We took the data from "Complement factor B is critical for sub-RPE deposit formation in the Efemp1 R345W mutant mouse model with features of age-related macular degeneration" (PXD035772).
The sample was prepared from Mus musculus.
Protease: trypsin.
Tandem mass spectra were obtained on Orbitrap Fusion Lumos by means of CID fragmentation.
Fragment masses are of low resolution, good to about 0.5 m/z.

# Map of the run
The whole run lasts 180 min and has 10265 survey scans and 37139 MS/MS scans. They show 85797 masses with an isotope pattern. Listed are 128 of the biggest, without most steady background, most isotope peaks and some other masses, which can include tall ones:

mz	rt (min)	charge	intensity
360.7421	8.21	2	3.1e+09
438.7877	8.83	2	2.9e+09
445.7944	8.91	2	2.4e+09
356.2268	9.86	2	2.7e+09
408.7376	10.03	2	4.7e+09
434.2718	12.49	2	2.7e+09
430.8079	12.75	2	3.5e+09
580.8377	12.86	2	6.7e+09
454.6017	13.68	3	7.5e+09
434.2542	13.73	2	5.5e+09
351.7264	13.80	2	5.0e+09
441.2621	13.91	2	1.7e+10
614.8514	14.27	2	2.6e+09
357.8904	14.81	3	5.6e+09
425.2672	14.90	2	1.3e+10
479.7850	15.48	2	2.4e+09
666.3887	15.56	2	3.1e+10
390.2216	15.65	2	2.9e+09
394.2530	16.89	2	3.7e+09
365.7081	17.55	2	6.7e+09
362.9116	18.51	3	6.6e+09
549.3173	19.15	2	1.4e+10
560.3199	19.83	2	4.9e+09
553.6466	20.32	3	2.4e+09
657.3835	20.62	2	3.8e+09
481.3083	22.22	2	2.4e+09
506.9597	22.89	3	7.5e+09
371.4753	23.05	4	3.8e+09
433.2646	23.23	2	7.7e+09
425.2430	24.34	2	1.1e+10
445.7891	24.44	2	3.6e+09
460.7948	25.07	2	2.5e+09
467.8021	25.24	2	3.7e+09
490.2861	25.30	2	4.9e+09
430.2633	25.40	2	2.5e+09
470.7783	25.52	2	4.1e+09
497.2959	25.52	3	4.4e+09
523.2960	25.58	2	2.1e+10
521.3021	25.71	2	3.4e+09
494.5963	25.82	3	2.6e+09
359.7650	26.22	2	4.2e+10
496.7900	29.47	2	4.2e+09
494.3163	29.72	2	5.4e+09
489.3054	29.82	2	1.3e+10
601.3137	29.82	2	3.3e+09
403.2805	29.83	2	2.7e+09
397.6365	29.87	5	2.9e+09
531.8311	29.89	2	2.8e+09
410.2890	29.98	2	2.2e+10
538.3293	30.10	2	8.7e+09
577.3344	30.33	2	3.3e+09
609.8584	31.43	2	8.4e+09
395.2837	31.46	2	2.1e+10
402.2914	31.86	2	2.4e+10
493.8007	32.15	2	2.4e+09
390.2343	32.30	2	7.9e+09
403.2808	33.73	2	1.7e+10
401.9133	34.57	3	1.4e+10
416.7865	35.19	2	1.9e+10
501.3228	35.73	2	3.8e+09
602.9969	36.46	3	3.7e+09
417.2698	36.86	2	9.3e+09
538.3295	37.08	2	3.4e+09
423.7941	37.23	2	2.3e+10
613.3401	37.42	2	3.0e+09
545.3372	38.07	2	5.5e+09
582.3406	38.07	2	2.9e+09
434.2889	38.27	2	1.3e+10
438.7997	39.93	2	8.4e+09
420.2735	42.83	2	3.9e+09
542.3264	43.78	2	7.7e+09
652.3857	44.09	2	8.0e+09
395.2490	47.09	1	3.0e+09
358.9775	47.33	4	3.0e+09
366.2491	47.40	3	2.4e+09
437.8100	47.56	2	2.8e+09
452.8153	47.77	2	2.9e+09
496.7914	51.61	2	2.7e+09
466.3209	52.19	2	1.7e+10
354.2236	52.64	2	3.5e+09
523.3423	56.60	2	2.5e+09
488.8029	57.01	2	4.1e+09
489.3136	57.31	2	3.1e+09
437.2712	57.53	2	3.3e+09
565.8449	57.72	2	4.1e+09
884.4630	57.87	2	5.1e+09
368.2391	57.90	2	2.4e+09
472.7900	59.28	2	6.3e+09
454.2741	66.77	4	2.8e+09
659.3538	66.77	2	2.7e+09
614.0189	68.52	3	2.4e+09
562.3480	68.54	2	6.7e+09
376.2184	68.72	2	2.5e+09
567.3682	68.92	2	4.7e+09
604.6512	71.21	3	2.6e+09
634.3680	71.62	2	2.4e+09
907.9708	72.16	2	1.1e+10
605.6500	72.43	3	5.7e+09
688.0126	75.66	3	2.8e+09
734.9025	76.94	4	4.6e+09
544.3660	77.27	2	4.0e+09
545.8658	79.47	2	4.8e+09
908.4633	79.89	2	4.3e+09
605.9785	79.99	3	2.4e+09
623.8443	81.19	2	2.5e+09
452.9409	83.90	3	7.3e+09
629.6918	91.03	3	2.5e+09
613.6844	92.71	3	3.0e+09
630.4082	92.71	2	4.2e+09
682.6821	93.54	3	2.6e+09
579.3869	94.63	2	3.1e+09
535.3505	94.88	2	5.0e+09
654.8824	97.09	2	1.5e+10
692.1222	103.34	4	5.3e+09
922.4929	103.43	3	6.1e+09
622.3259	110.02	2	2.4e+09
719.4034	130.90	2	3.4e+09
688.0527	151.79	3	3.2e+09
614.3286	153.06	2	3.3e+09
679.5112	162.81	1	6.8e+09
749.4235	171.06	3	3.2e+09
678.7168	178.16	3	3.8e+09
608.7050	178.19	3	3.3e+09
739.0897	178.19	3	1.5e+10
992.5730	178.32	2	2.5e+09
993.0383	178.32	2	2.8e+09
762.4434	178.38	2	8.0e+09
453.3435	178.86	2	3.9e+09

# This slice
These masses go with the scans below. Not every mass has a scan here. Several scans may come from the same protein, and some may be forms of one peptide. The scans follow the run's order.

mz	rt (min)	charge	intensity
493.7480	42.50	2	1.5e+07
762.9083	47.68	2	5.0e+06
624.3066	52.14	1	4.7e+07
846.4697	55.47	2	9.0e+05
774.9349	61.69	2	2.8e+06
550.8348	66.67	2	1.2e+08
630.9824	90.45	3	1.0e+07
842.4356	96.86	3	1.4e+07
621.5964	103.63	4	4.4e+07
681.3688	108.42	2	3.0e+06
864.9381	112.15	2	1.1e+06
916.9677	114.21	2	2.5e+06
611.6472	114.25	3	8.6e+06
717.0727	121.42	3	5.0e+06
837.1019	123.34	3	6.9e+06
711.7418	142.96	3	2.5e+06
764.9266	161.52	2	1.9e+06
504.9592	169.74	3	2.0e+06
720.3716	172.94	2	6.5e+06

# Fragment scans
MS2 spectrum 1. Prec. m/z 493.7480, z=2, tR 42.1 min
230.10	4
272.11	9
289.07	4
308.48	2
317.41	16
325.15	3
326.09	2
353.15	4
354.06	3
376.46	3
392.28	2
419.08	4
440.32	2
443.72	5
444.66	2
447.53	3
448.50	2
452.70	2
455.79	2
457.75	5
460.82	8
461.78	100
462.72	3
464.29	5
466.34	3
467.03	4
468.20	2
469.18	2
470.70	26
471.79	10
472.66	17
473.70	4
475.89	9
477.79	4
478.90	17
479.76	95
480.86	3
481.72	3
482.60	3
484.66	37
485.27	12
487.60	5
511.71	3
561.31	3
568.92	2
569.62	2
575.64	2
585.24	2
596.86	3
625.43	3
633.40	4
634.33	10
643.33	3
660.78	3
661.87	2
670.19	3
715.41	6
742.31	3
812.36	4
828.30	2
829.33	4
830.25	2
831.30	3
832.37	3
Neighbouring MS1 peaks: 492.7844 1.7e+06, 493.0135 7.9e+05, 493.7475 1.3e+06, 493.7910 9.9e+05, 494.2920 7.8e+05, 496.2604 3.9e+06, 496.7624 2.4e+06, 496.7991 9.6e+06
Peak labels: none made
Top hit: not identified

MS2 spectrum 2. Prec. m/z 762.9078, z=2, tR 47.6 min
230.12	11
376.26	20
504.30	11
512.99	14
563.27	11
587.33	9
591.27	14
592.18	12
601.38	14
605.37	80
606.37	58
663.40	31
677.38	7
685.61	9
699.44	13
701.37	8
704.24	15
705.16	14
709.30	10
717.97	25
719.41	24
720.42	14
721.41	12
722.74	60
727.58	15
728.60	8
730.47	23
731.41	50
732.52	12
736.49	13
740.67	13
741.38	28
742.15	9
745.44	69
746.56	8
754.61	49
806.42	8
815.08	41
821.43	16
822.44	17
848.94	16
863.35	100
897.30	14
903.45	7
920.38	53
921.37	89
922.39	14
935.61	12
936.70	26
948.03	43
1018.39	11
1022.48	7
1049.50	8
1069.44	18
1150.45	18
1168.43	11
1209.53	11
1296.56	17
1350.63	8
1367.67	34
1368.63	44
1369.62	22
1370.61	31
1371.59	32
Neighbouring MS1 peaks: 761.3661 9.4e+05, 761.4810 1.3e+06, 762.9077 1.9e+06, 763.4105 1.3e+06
Peak labels:
376.26 → y1 +K[TMT6plex]
504.30 → y2 +Q
605.37 → y3 +T
821.43 → y5 +TD
591.27 → b3 +[TMT6plex]-SC[Carbamidomethyl]N
704.24 → b4 +L
920.38 → b6 +TD
587.33 → y3-H2O
903.45 → b6-NH3
563.27 → a3
Top hit: [TMT6plex]-SC[Carbamidomethyl]NLTDTQK[TMT6plex], 90%

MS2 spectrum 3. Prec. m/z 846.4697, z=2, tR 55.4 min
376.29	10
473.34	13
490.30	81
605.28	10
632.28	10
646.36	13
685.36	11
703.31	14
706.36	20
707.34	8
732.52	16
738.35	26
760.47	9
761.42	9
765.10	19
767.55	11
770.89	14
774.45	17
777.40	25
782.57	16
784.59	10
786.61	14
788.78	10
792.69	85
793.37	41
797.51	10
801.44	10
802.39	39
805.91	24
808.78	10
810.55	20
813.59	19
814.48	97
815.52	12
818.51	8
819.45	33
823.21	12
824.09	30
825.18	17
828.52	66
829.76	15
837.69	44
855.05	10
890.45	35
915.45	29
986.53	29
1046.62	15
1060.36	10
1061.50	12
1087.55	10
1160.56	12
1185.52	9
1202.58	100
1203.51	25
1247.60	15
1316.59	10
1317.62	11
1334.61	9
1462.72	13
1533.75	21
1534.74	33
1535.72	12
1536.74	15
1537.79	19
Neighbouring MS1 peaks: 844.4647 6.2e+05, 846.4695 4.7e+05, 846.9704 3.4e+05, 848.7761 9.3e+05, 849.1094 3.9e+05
Peak labels:
376.29 → y1 +K[TMT6plex]
490.30 → y2 +N
605.28 → y3 +D
706.36 → y4 +T
777.40 → y5 +A
890.45 → y6 +L
1046.62 → y8 +GV
1160.56 → y9 +N
1247.60 → y10 +S
646.36 → b4
703.31 → b5 +G
802.39 → b6 +V
915.45 → b7 +L
986.53 → b8 +A
1087.55 → b9 +T
1202.58 → b10 +D
1316.59 → b11 +N
685.36 → b5-H2O
1185.52 → b10-NH3
774.45 → a6
837.69 → precursor-H2O++
707.34 → y4 isotope
1203.51 → b10 isotope
Top hit: [TMT6plex]-SQSNGVLATDNK[TMT6plex], 99%

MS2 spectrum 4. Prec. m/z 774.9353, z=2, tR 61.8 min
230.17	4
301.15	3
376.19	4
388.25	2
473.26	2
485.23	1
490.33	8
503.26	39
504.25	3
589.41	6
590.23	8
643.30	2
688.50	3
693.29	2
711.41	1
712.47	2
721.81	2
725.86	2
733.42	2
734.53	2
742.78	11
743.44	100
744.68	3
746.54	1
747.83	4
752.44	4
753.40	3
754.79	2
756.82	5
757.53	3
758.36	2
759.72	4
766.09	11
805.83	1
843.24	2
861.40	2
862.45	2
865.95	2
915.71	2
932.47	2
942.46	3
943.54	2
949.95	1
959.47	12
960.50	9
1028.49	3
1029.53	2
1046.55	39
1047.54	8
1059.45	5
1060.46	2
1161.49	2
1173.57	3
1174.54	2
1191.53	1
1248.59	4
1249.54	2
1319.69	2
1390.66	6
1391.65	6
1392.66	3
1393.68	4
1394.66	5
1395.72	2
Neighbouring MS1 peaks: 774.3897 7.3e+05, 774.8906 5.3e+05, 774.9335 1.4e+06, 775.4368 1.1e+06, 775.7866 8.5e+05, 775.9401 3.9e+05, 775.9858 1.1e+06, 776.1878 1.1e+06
Peak labels:
376.19 → y1 +K[TMT6plex]
490.33 → y2 +N
589.41 → y3 +V
688.50 → y4 +V
959.47 → y7 +PSS
1046.55 → y8 +S
1248.59 → y10 +SD
301.15 → b1 +[TMT6plex]-A
503.26 → b3 +SD
590.23 → b4 +S
861.40 → b7 +PSS
1059.45 → b9 +VV
1173.57 → b10 +N
757.53 → y5-H2O
1028.49 → y8-H2O
485.23 → b3-H2O
766.09 → precursor-H2O++
504.25 → b3 isotope
1047.54 → y8 isotope
1060.46 → b9 isotope
1174.54 → b10 isotope
1249.54 → y10 isotope
Top hit: [TMT6plex]-ASDSPSSVVNK[TMT6plex], 99%

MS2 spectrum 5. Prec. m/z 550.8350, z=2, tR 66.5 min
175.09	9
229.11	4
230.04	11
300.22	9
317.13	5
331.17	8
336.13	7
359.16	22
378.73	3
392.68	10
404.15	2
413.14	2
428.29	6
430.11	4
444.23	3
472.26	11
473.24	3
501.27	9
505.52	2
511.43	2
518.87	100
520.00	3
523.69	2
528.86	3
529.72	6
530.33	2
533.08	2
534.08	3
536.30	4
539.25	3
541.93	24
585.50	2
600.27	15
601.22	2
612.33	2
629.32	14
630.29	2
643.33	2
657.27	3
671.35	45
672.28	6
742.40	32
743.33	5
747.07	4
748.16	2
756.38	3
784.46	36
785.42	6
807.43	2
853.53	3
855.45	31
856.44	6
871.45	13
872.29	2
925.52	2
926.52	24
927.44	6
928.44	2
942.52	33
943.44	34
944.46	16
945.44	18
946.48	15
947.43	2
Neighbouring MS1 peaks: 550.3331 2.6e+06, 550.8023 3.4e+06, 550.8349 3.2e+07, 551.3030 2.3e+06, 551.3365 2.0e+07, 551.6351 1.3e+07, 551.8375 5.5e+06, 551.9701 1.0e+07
Peak labels:
175.09 → y1 +R
317.13 → y3 +AA
501.27 → y5 +AI
629.32 → y6 +Q
742.40 → y7 +I
359.16 → b1 +[TMT6plex]-E
472.26 → b2 +I
600.27 → b3 +Q
671.35 → b4 +A
784.46 → b5 +I
855.45 → b6 +A
926.52 → b7 +A
229.11 → y2-NH3
300.22 → y3-NH3
612.33 → y6-NH3
331.17 → a1
444.23 → a2
541.93 → precursor-H2O++
473.24 → b2 isotope
601.22 → b3 isotope
630.29 → y6 isotope
672.28 → b4 isotope
743.33 → y7 isotope
785.42 → b5 isotope
856.44 → b6 isotope
927.44 → b7 isotope
Top hit: [TMT6plex]-EIQAIAAR, 99%

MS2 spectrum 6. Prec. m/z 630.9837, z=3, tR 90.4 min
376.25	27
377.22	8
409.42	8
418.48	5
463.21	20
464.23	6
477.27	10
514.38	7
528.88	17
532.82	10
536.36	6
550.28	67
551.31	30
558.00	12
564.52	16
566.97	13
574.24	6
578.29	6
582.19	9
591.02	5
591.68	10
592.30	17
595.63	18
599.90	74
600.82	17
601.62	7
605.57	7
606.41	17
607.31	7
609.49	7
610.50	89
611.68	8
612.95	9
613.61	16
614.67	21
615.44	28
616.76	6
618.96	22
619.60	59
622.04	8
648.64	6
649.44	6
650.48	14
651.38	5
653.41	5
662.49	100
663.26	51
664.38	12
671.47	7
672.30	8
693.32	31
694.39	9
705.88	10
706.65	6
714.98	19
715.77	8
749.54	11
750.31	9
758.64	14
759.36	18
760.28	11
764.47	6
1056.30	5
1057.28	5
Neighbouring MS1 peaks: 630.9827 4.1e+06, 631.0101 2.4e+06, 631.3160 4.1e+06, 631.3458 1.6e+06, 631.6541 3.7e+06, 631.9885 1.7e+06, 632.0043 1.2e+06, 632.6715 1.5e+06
Peak labels:
376.25 → y1 +K[TMT6plex]
463.21 → y2 +S
550.28 → y3 +S
764.47 → y5 +TI
418.48 → y6++ +A
1056.30 → b6
528.88 → b6++
564.52 → b7++ +A
614.67 → b8++ +T
671.47 → b9++ +I
714.98 → b10++ +S
758.64 → b11++ +S
662.49 → b9-H2O++
705.88 → b10-H2O++
377.22 → y1 isotope
464.23 → y2 isotope
551.31 → y3 isotope
Top hit: [TMT6plex]-YMC[Carbamidomethyl]EN[Deamidated]QATISSK[TMT6plex], 60%; or [TMT6plex]-YMC[Carbamidomethyl]ENQ[Deamidated]ATISSK[TMT6plex], 35%
The doubt is over which residue is modified.

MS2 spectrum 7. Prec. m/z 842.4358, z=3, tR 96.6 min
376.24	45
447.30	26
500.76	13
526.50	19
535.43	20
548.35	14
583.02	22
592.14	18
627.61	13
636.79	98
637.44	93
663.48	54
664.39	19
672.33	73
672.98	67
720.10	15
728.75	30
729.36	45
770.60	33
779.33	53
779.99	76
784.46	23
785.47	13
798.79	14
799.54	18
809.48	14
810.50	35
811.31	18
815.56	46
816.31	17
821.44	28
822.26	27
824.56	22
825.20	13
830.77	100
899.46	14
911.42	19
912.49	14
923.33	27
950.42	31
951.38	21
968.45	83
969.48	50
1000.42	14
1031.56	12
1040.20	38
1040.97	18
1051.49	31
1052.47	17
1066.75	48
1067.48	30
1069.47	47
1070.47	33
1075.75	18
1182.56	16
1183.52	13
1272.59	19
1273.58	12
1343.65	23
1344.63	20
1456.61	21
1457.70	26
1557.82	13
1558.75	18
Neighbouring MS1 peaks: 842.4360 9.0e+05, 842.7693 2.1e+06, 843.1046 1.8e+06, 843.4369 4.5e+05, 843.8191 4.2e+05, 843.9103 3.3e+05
Peak labels:
376.24 → y1 +K[TMT6plex]
447.30 → y2 +A
548.35 → y3 +T
810.50 → y5 +M[Oxidation]D
911.42 → y6 +T
968.45 → y7 +G
1069.47 → y8 +T
535.43 → y8++
1182.56 → y9 +L
784.46 → b7
899.46 → b8 +D
1000.42 → b9 +T
500.76 → b9++
1272.59 → b12 +SNA
636.79 → b12++
1343.65 → b13 +A
672.33 → b13++
1456.61 → b14 +L
729.36 → b14++
1557.82 → b15 +T
779.33 → b15++
1040.20 → b20++
950.42 → y7-H2O
1051.49 → y8-H2O
770.60 → b15-H2O++
1066.75 → b21-H2O++
663.48 → y4 or b13-H2O++
720.10 → y12++ or b14-H2O++
1075.75 → b21++ or y20-H2O++
785.47 → b7 isotope
811.31 → y5 isotope
912.49 → y6 isotope
951.38 → y7-H2O isotope
969.48 → y7 isotope
1070.47 → y8 isotope
1183.52 → y9 isotope
1273.58 → b12 isotope
1344.63 → b13 isotope
Top hit: [TMT6plex]-GAAQGGLDTSNAALTGTM[Oxidation]DTAK[TMT6plex], 99%

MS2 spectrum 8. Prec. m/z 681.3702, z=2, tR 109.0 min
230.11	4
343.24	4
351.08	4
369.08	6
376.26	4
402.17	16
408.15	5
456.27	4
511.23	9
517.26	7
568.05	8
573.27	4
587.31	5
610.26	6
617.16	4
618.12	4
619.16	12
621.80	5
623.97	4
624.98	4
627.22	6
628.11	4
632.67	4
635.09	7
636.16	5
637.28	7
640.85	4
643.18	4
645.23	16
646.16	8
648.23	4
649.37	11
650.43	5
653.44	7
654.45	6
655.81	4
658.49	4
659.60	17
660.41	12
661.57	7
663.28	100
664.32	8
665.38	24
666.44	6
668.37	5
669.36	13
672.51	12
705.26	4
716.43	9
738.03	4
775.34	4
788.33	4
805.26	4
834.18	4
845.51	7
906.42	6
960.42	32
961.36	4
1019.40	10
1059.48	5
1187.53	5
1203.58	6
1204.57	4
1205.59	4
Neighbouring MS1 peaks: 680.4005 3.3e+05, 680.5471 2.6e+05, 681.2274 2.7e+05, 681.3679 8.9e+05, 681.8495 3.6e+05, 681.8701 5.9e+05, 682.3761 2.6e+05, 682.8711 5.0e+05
Peak labels:
402.17 → y3 +VQR
517.26 → y4 +D
775.34 → y6 +EE
906.42 → y7 +M
1019.40 → y8 +L
343.24 → b1 +[TMT6plex]-L
456.27 → b2 +L
587.31 → b3 +M
716.43 → b4 +E
845.51 → b5 +E
960.42 → b6 +D
1059.48 → b7 +V
1187.53 → b8 +Q
672.51 → precursor-H2O++
961.36 → b6 isotope
Top hit: [TMT6plex]-LLMEEDVQR, 99%

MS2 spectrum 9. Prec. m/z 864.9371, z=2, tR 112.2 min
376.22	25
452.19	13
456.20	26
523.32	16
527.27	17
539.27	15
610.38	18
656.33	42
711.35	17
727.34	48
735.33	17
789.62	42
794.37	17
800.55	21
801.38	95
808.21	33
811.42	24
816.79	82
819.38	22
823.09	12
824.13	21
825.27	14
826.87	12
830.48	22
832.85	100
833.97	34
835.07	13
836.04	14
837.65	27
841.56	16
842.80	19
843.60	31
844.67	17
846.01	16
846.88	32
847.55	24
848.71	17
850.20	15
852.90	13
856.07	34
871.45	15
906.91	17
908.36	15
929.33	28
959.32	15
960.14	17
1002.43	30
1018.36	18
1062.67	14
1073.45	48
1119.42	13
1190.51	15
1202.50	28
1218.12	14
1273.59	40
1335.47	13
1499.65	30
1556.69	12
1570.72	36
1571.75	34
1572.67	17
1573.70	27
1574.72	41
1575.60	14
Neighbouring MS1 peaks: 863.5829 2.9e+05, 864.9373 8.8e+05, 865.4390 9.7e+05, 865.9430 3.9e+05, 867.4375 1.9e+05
Peak labels:
376.22 → y1 +K[TMT6plex]
523.32 → y2 +F
610.38 → y3 +S
711.35 → y4 +T
871.45 → y5 +C[Carbamidomethyl]
1002.43 → y6 +M
1073.45 → y7 +A
1202.50 → y8 +E
1273.59 → y9 +A
456.20 → b2 +[TMT6plex]-PE
527.27 → b3 +A
656.33 → b4 +E
727.34 → b5 +A
1018.36 → b7 +MC[Carbamidomethyl]
1119.42 → b8 +T
1335.47 → b10-H2O
856.07 → precursor-H2O++
Top hit: [TMT6plex]-PEAEAMC[Carbamidomethyl]TSFK[TMT6plex], 99%

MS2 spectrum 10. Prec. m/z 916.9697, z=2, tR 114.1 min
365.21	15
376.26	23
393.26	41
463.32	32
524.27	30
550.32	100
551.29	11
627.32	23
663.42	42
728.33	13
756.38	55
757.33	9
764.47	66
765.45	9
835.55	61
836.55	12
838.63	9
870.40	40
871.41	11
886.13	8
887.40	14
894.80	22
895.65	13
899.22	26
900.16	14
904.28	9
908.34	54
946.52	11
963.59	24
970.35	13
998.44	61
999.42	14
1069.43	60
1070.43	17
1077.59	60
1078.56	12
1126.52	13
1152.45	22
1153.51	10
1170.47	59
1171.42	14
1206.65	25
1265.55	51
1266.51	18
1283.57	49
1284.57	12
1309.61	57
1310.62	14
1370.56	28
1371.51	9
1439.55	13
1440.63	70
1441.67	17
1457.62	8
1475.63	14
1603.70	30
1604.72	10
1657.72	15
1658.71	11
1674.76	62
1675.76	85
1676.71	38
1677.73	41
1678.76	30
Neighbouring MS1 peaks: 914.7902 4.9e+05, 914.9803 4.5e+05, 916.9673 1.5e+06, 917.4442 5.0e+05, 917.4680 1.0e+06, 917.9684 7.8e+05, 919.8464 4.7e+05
Peak labels:
376.26 → y1 +K[TMT6plex]
463.32 → y2 +S
550.32 → y3 +S
663.42 → y4 +I
764.47 → y5 +T
835.55 → y6 +A
963.59 → y7 +Q
1077.59 → y8 +N
1206.65 → y9 +E
1309.61 → y10 +C
1440.63 → y11 +M
393.26 → b1 +[TMT6plex]-Y
524.27 → b2 +M
627.32 → b3 +C
756.38 → b4 +E
870.40 → b5 +N
998.44 → b6 +Q
1069.43 → b7 +A
1170.47 → b8 +T
1283.57 → b9 +I
1370.56 → b10 +S
1457.62 → b11 +S
946.52 → y7-NH3
1152.45 → b8-H2O
1265.55 → b9-H2O
1439.55 → b11-H2O
365.21 → a1
728.33 → a4
908.34 → precursor-H2O++
551.29 → y3 isotope
757.33 → b4 isotope
765.45 → y5 isotope
836.55 → y6 isotope
871.41 → b5 isotope
999.42 → b6 isotope
1070.43 → b7 isotope
1078.56 → y8 isotope
1171.42 → b8 isotope
1266.51 → b9-H2O isotope
1284.57 → b9 isotope
1310.62 → y10 isotope
1371.51 → b10 isotope
1441.67 → y11 isotope
Top hit: [TMT6plex]-YMCENQATISSK[TMT6plex], 99%

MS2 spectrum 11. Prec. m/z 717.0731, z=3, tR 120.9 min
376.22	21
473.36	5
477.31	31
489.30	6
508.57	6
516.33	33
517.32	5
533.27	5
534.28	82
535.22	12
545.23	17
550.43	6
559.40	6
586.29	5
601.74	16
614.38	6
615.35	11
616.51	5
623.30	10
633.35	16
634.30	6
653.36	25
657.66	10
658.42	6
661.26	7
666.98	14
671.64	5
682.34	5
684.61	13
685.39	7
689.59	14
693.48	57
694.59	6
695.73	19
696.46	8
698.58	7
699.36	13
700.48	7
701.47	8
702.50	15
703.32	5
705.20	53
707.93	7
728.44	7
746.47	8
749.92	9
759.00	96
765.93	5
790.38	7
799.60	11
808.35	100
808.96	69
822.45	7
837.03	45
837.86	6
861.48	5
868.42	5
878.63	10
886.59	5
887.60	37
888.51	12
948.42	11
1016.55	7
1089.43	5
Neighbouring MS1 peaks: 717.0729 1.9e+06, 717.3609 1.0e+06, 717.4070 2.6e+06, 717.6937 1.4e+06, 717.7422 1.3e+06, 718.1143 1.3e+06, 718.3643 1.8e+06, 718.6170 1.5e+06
Peak labels:
376.22 → y1 +K[TMT6plex]
477.31 → y2 +T
534.28 → y3 +G
633.35 → y4 +V
746.47 → y5 +L
808.96 → y15++
533.27 → b3 +[TMT6plex]-GM[Oxidation]V
661.26 → b4 +Q
1016.55 → b9
623.30 → b11++ +TQ
666.98 → b12++ +S
702.50 → b13++ +A
759.00 → b14++ +L
808.35 → b15++ +V
837.03 → b16++ +G
887.60 → b17++ +T
516.33 → y3-H2O
615.35 → y4-H2O
728.44 → y5-H2O
886.59 → y7-H2O
693.48 → b13-H2O++
749.92 → b14-H2O++
878.63 → b17-H2O++
535.22 → y3 isotope
616.51 → y4-H2O isotope
634.30 → y4 isotope
Top hit: [TMT6plex]-GM[Oxidation]VQGGLGATQSALVGTK[TMT6plex], 99%

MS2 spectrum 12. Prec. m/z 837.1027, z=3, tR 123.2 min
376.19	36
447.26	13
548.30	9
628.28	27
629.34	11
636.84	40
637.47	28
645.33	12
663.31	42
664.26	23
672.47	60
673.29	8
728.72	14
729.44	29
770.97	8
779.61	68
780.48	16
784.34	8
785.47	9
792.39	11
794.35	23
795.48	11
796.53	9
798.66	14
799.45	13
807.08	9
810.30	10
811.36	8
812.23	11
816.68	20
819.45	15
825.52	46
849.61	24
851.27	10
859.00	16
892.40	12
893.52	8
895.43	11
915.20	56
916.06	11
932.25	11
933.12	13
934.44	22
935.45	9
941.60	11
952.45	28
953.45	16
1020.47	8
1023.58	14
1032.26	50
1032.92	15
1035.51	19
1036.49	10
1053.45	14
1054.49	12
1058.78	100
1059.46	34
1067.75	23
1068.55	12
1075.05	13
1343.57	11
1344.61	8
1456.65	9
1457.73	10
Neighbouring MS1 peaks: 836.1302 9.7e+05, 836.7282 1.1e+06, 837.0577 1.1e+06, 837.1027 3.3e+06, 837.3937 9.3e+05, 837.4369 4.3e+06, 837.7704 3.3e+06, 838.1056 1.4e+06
Against scan 7, this peptide measures about 16.00 Da lighter. Recurring here: that scan's b12++, b13, b13++, b14, b15++, y1, y2 and y3. Shifted by that mass, divided by the ion's charge: scan 7's b20++ to 1032.26, y5 to 794.35, y6 to 895.43, y7 to 952.45, y8 to 1053.45.
Peak labels:
376.19 → y1 +K[TMT6plex]
447.26 → y2 +A
548.30 → y3 +T
663.31 → y4 +D
794.35 → y5 +M
895.43 → y6 +T
952.45 → y7 +G
1053.45 → y8 +T
784.34 → b7
636.84 → b12++
1343.57 → b13 +A
672.47 → b13++
1456.65 → b14 +L
728.72 → b14++
779.61 → b15++ +T
1032.26 → b20++
645.33 → y4-H2O
934.44 → y7-H2O
1035.51 → y8-H2O
849.61 → b17-H2O++
915.20 → b18-H2O++
1058.78 → b21-H2O++
1067.75 → b21++ or y20-H2O++
664.26 → y4 isotope
795.48 → y5 isotope
935.45 → y7-H2O isotope
953.45 → y7 isotope
1036.49 → y8-H2O isotope
1344.61 → b13 isotope
1457.73 → b14 isotope
Top hit: [TMT6plex]-GAAQGGLDTSNAALTGTMDTAK[TMT6plex], 90%

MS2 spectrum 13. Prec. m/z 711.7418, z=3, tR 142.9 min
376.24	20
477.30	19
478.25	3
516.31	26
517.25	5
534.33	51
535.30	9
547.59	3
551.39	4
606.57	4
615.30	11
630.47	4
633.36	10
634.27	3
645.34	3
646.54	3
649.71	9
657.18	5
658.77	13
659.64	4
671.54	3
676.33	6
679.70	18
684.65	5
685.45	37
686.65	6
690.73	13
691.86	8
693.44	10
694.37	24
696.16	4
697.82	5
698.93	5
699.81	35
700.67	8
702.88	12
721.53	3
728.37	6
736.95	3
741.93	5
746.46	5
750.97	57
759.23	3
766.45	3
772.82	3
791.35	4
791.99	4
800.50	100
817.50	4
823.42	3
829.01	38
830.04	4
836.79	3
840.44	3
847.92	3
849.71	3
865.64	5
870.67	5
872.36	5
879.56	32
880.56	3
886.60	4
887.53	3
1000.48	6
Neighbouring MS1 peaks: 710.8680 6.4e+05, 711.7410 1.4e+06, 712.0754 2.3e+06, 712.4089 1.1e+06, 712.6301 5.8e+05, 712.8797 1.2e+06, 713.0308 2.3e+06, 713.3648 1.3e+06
Compared with scan 11, this peptide measures about 15.99 Da lighter. Recurring here: scan 11's y1, y2, y3, y4 and y5. Shifted by that mass, divided by the ion's charge: scan 11's b4 to 645.34, b9 to 1000.48, b12++ to 658.77, b13++ to 694.37, b14++ to 750.97.
Peak labels:
376.24 → y1 +K[TMT6plex]
477.30 → y2 +T
534.33 → y3 +G
633.36 → y4 +V
746.46 → y5 +L
817.50 → y6 +A
645.34 → b4
872.36 → b7 +GGL
1000.48 → b9 +GA
658.77 → b12++ +TQS
694.37 → b13++ +A
750.97 → b14++ +L
800.50 → b15++ +V
829.01 → b16++ +G
879.56 → b17++ +T
516.31 → y3-H2O
649.71 → b12-H2O++
685.45 → b13-H2O++
615.30 → b11++ or y4-H2O
478.25 → y2 isotope
535.30 → y3 isotope
634.27 → y4 isotope
Top hit: [TMT6plex]-GMVQGGLGATQSALVGTK[TMT6plex], 99%

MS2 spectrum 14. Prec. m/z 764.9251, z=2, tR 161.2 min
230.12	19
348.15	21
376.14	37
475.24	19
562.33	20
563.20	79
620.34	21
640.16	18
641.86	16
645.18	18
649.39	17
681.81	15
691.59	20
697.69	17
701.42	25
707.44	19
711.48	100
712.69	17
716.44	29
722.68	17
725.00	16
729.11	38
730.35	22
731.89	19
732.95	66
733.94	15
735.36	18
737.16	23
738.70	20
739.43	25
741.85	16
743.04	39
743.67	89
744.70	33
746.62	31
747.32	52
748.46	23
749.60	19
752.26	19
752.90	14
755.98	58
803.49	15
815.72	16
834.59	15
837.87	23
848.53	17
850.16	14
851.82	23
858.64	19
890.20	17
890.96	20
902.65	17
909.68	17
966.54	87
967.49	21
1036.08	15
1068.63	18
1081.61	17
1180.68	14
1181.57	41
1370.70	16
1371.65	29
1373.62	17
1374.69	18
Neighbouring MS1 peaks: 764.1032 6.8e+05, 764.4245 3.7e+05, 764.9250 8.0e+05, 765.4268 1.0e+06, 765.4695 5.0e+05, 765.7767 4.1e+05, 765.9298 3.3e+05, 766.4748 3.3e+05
Peak labels:
376.14 → y1 +K[TMT6plex]
475.24 → y2 +V
562.33 → y3 +S
649.39 → y4 +S
966.54 → y7 +GFL
1081.61 → y8 +D
563.20 → b3 +[TMT6plex]-SMD
620.34 → b4 +G
755.98 → precursor-H2O++
Top hit: [TMT6plex]-SMDGFLSSVK[TMT6plex], 99%

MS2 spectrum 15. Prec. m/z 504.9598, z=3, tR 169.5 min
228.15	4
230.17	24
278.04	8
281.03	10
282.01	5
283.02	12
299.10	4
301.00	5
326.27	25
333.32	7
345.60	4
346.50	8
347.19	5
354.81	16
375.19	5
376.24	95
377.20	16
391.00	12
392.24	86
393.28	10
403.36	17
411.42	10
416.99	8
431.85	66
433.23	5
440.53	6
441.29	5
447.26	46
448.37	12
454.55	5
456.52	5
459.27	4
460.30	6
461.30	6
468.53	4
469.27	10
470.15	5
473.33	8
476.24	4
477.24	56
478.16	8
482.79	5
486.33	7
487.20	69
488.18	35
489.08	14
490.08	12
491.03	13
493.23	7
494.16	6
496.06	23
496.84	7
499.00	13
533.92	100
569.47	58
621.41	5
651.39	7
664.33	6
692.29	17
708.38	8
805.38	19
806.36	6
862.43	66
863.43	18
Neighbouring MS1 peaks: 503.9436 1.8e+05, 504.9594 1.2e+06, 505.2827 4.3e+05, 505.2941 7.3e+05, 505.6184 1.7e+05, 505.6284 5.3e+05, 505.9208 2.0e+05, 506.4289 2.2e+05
Peak labels:
376.24 → y1 +K[TMT6plex]
447.26 → y2 +A
651.39 → y4 +FG
326.27 → y4++
708.38 → y5 +G
354.81 → y5++
411.42 → y6++ +L
621.41 → b3 +[TMT6plex]-M[Oxidation]FP
692.29 → b4 +A
805.38 → b5 +L
403.36 → b5++
862.43 → b6 +G
431.85 → b6++
533.92 → b8++ +FG
569.47 → b9++ +A
664.33 → a4
499.00 → precursor-H2O+++
448.37 → y2 isotope
806.36 → b5 isotope
863.43 → b6 isotope
Top hit: [TMT6plex]-M[Oxidation]FPALGFGAK[TMT6plex], 99%

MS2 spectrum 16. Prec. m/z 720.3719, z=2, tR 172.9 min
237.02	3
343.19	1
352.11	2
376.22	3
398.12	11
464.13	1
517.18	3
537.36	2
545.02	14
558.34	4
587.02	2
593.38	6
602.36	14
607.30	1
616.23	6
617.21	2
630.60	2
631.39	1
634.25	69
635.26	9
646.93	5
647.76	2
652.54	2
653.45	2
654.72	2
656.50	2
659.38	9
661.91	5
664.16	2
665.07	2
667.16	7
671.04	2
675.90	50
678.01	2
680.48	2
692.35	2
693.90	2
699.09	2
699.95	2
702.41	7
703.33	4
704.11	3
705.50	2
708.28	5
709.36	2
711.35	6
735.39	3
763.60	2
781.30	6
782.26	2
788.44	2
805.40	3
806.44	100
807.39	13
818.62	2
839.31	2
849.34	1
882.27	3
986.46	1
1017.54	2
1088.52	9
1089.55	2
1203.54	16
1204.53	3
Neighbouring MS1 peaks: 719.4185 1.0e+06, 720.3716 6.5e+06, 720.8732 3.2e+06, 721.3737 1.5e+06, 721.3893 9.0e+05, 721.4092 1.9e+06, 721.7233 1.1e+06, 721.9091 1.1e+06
Peak labels:
237.02 → y2 +FA
352.11 → y3 +D
634.25 → y6 +PNA
781.30 → y7 +F
882.27 → y8 +T
558.34 → b3 +[TMT6plex]-LSQ
659.38 → b4 +T
806.44 → b5 +F
1017.54 → b7 +PN
1088.52 → b8 +A
1203.54 → b9 +D
616.23 → y6-H2O
788.44 → b5-H2O
711.35 → precursor-H2O++
635.26 → y6 isotope
782.26 → y7 isotope
807.39 → b5 isotope
1089.55 → b8 isotope
1204.53 → b9 isotope
Top hit: [TMT6plex]-LSQTFPNADFA, 99%

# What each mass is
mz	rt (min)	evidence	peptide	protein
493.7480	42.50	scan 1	unassigned	-
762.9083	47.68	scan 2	[TMT6plex]-SC[Carbamidomethyl]NLTDTQK[TMT6plex]	Kdm3b
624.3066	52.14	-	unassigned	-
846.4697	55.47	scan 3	[TMT6plex]-SQSNGVLATDNK[TMT6plex]	Kdm3b
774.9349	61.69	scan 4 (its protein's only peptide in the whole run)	[TMT6plex]-ASDSPSSVVNK[TMT6plex]	Dcaf6 (rests on one peptide)
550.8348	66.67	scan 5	[TMT6plex]-EIQAIAAR	Lamb3
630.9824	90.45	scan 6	[TMT6plex]-YMC[Carbamidomethyl]EN[Deamidated]QATISSK[TMT6plex] (site uncertain)	Alb
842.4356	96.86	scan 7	[TMT6plex]-GAAQGGLDTSNAALTGTM[Oxidation]DTAK[TMT6plex]	Plin4
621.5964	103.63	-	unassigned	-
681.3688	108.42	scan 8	[TMT6plex]-LLMEEDVQR	Lamb3
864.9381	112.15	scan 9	[TMT6plex]-PEAEAMC[Carbamidomethyl]TSFK[TMT6plex]	Alb
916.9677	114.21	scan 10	[TMT6plex]-YMCENQATISSK[TMT6plex]	Alb
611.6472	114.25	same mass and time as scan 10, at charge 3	[TMT6plex]-YMCENQATISSK[TMT6plex]	Alb
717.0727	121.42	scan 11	[TMT6plex]-GM[Oxidation]VQGGLGATQSALVGTK[TMT6plex]	Plin4
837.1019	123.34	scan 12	[TMT6plex]-GAAQGGLDTSNAALTGTMDTAK[TMT6plex]	Plin4
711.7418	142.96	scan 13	[TMT6plex]-GMVQGGLGATQSALVGTK[TMT6plex]	Plin4
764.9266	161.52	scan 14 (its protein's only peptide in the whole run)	[TMT6plex]-SMDGFLSSVK[TMT6plex]	Appl2 (rests on one peptide)
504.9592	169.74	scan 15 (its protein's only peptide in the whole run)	[TMT6plex]-M[Oxidation]FPALGFGAK[TMT6plex]	Cpne5 (or a close relative) (rests on one peptide)
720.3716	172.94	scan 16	[TMT6plex]-LSQTFPNADFA	Alb

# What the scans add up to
- Scans 2 and 3: 2 peptides of Lysine-specific demethylase 3B (Kdm3b, Q6ZPY7). These scans cover residues 491-502 and 1357-1365 of its 1762 residues.
- Scans 5 and 8: 2 peptides of Laminin subunit beta-3 (Lamb3, Q61087). These scans cover residues 875-883 and 930-937 of its 1168 residues.
- Scans 6, 9, 10 and 16: 3 peptides of Albumin (Alb, P07724). These scans cover residues 142-152, 243-253 and 287-298 of its 608 residues.
- Scans 7, 11, 12 and 13: 2 peptides of Perilipin-4 (Plin4, O88492). These scans cover residues 114-131 and 1005-1026 of its 1403 residues.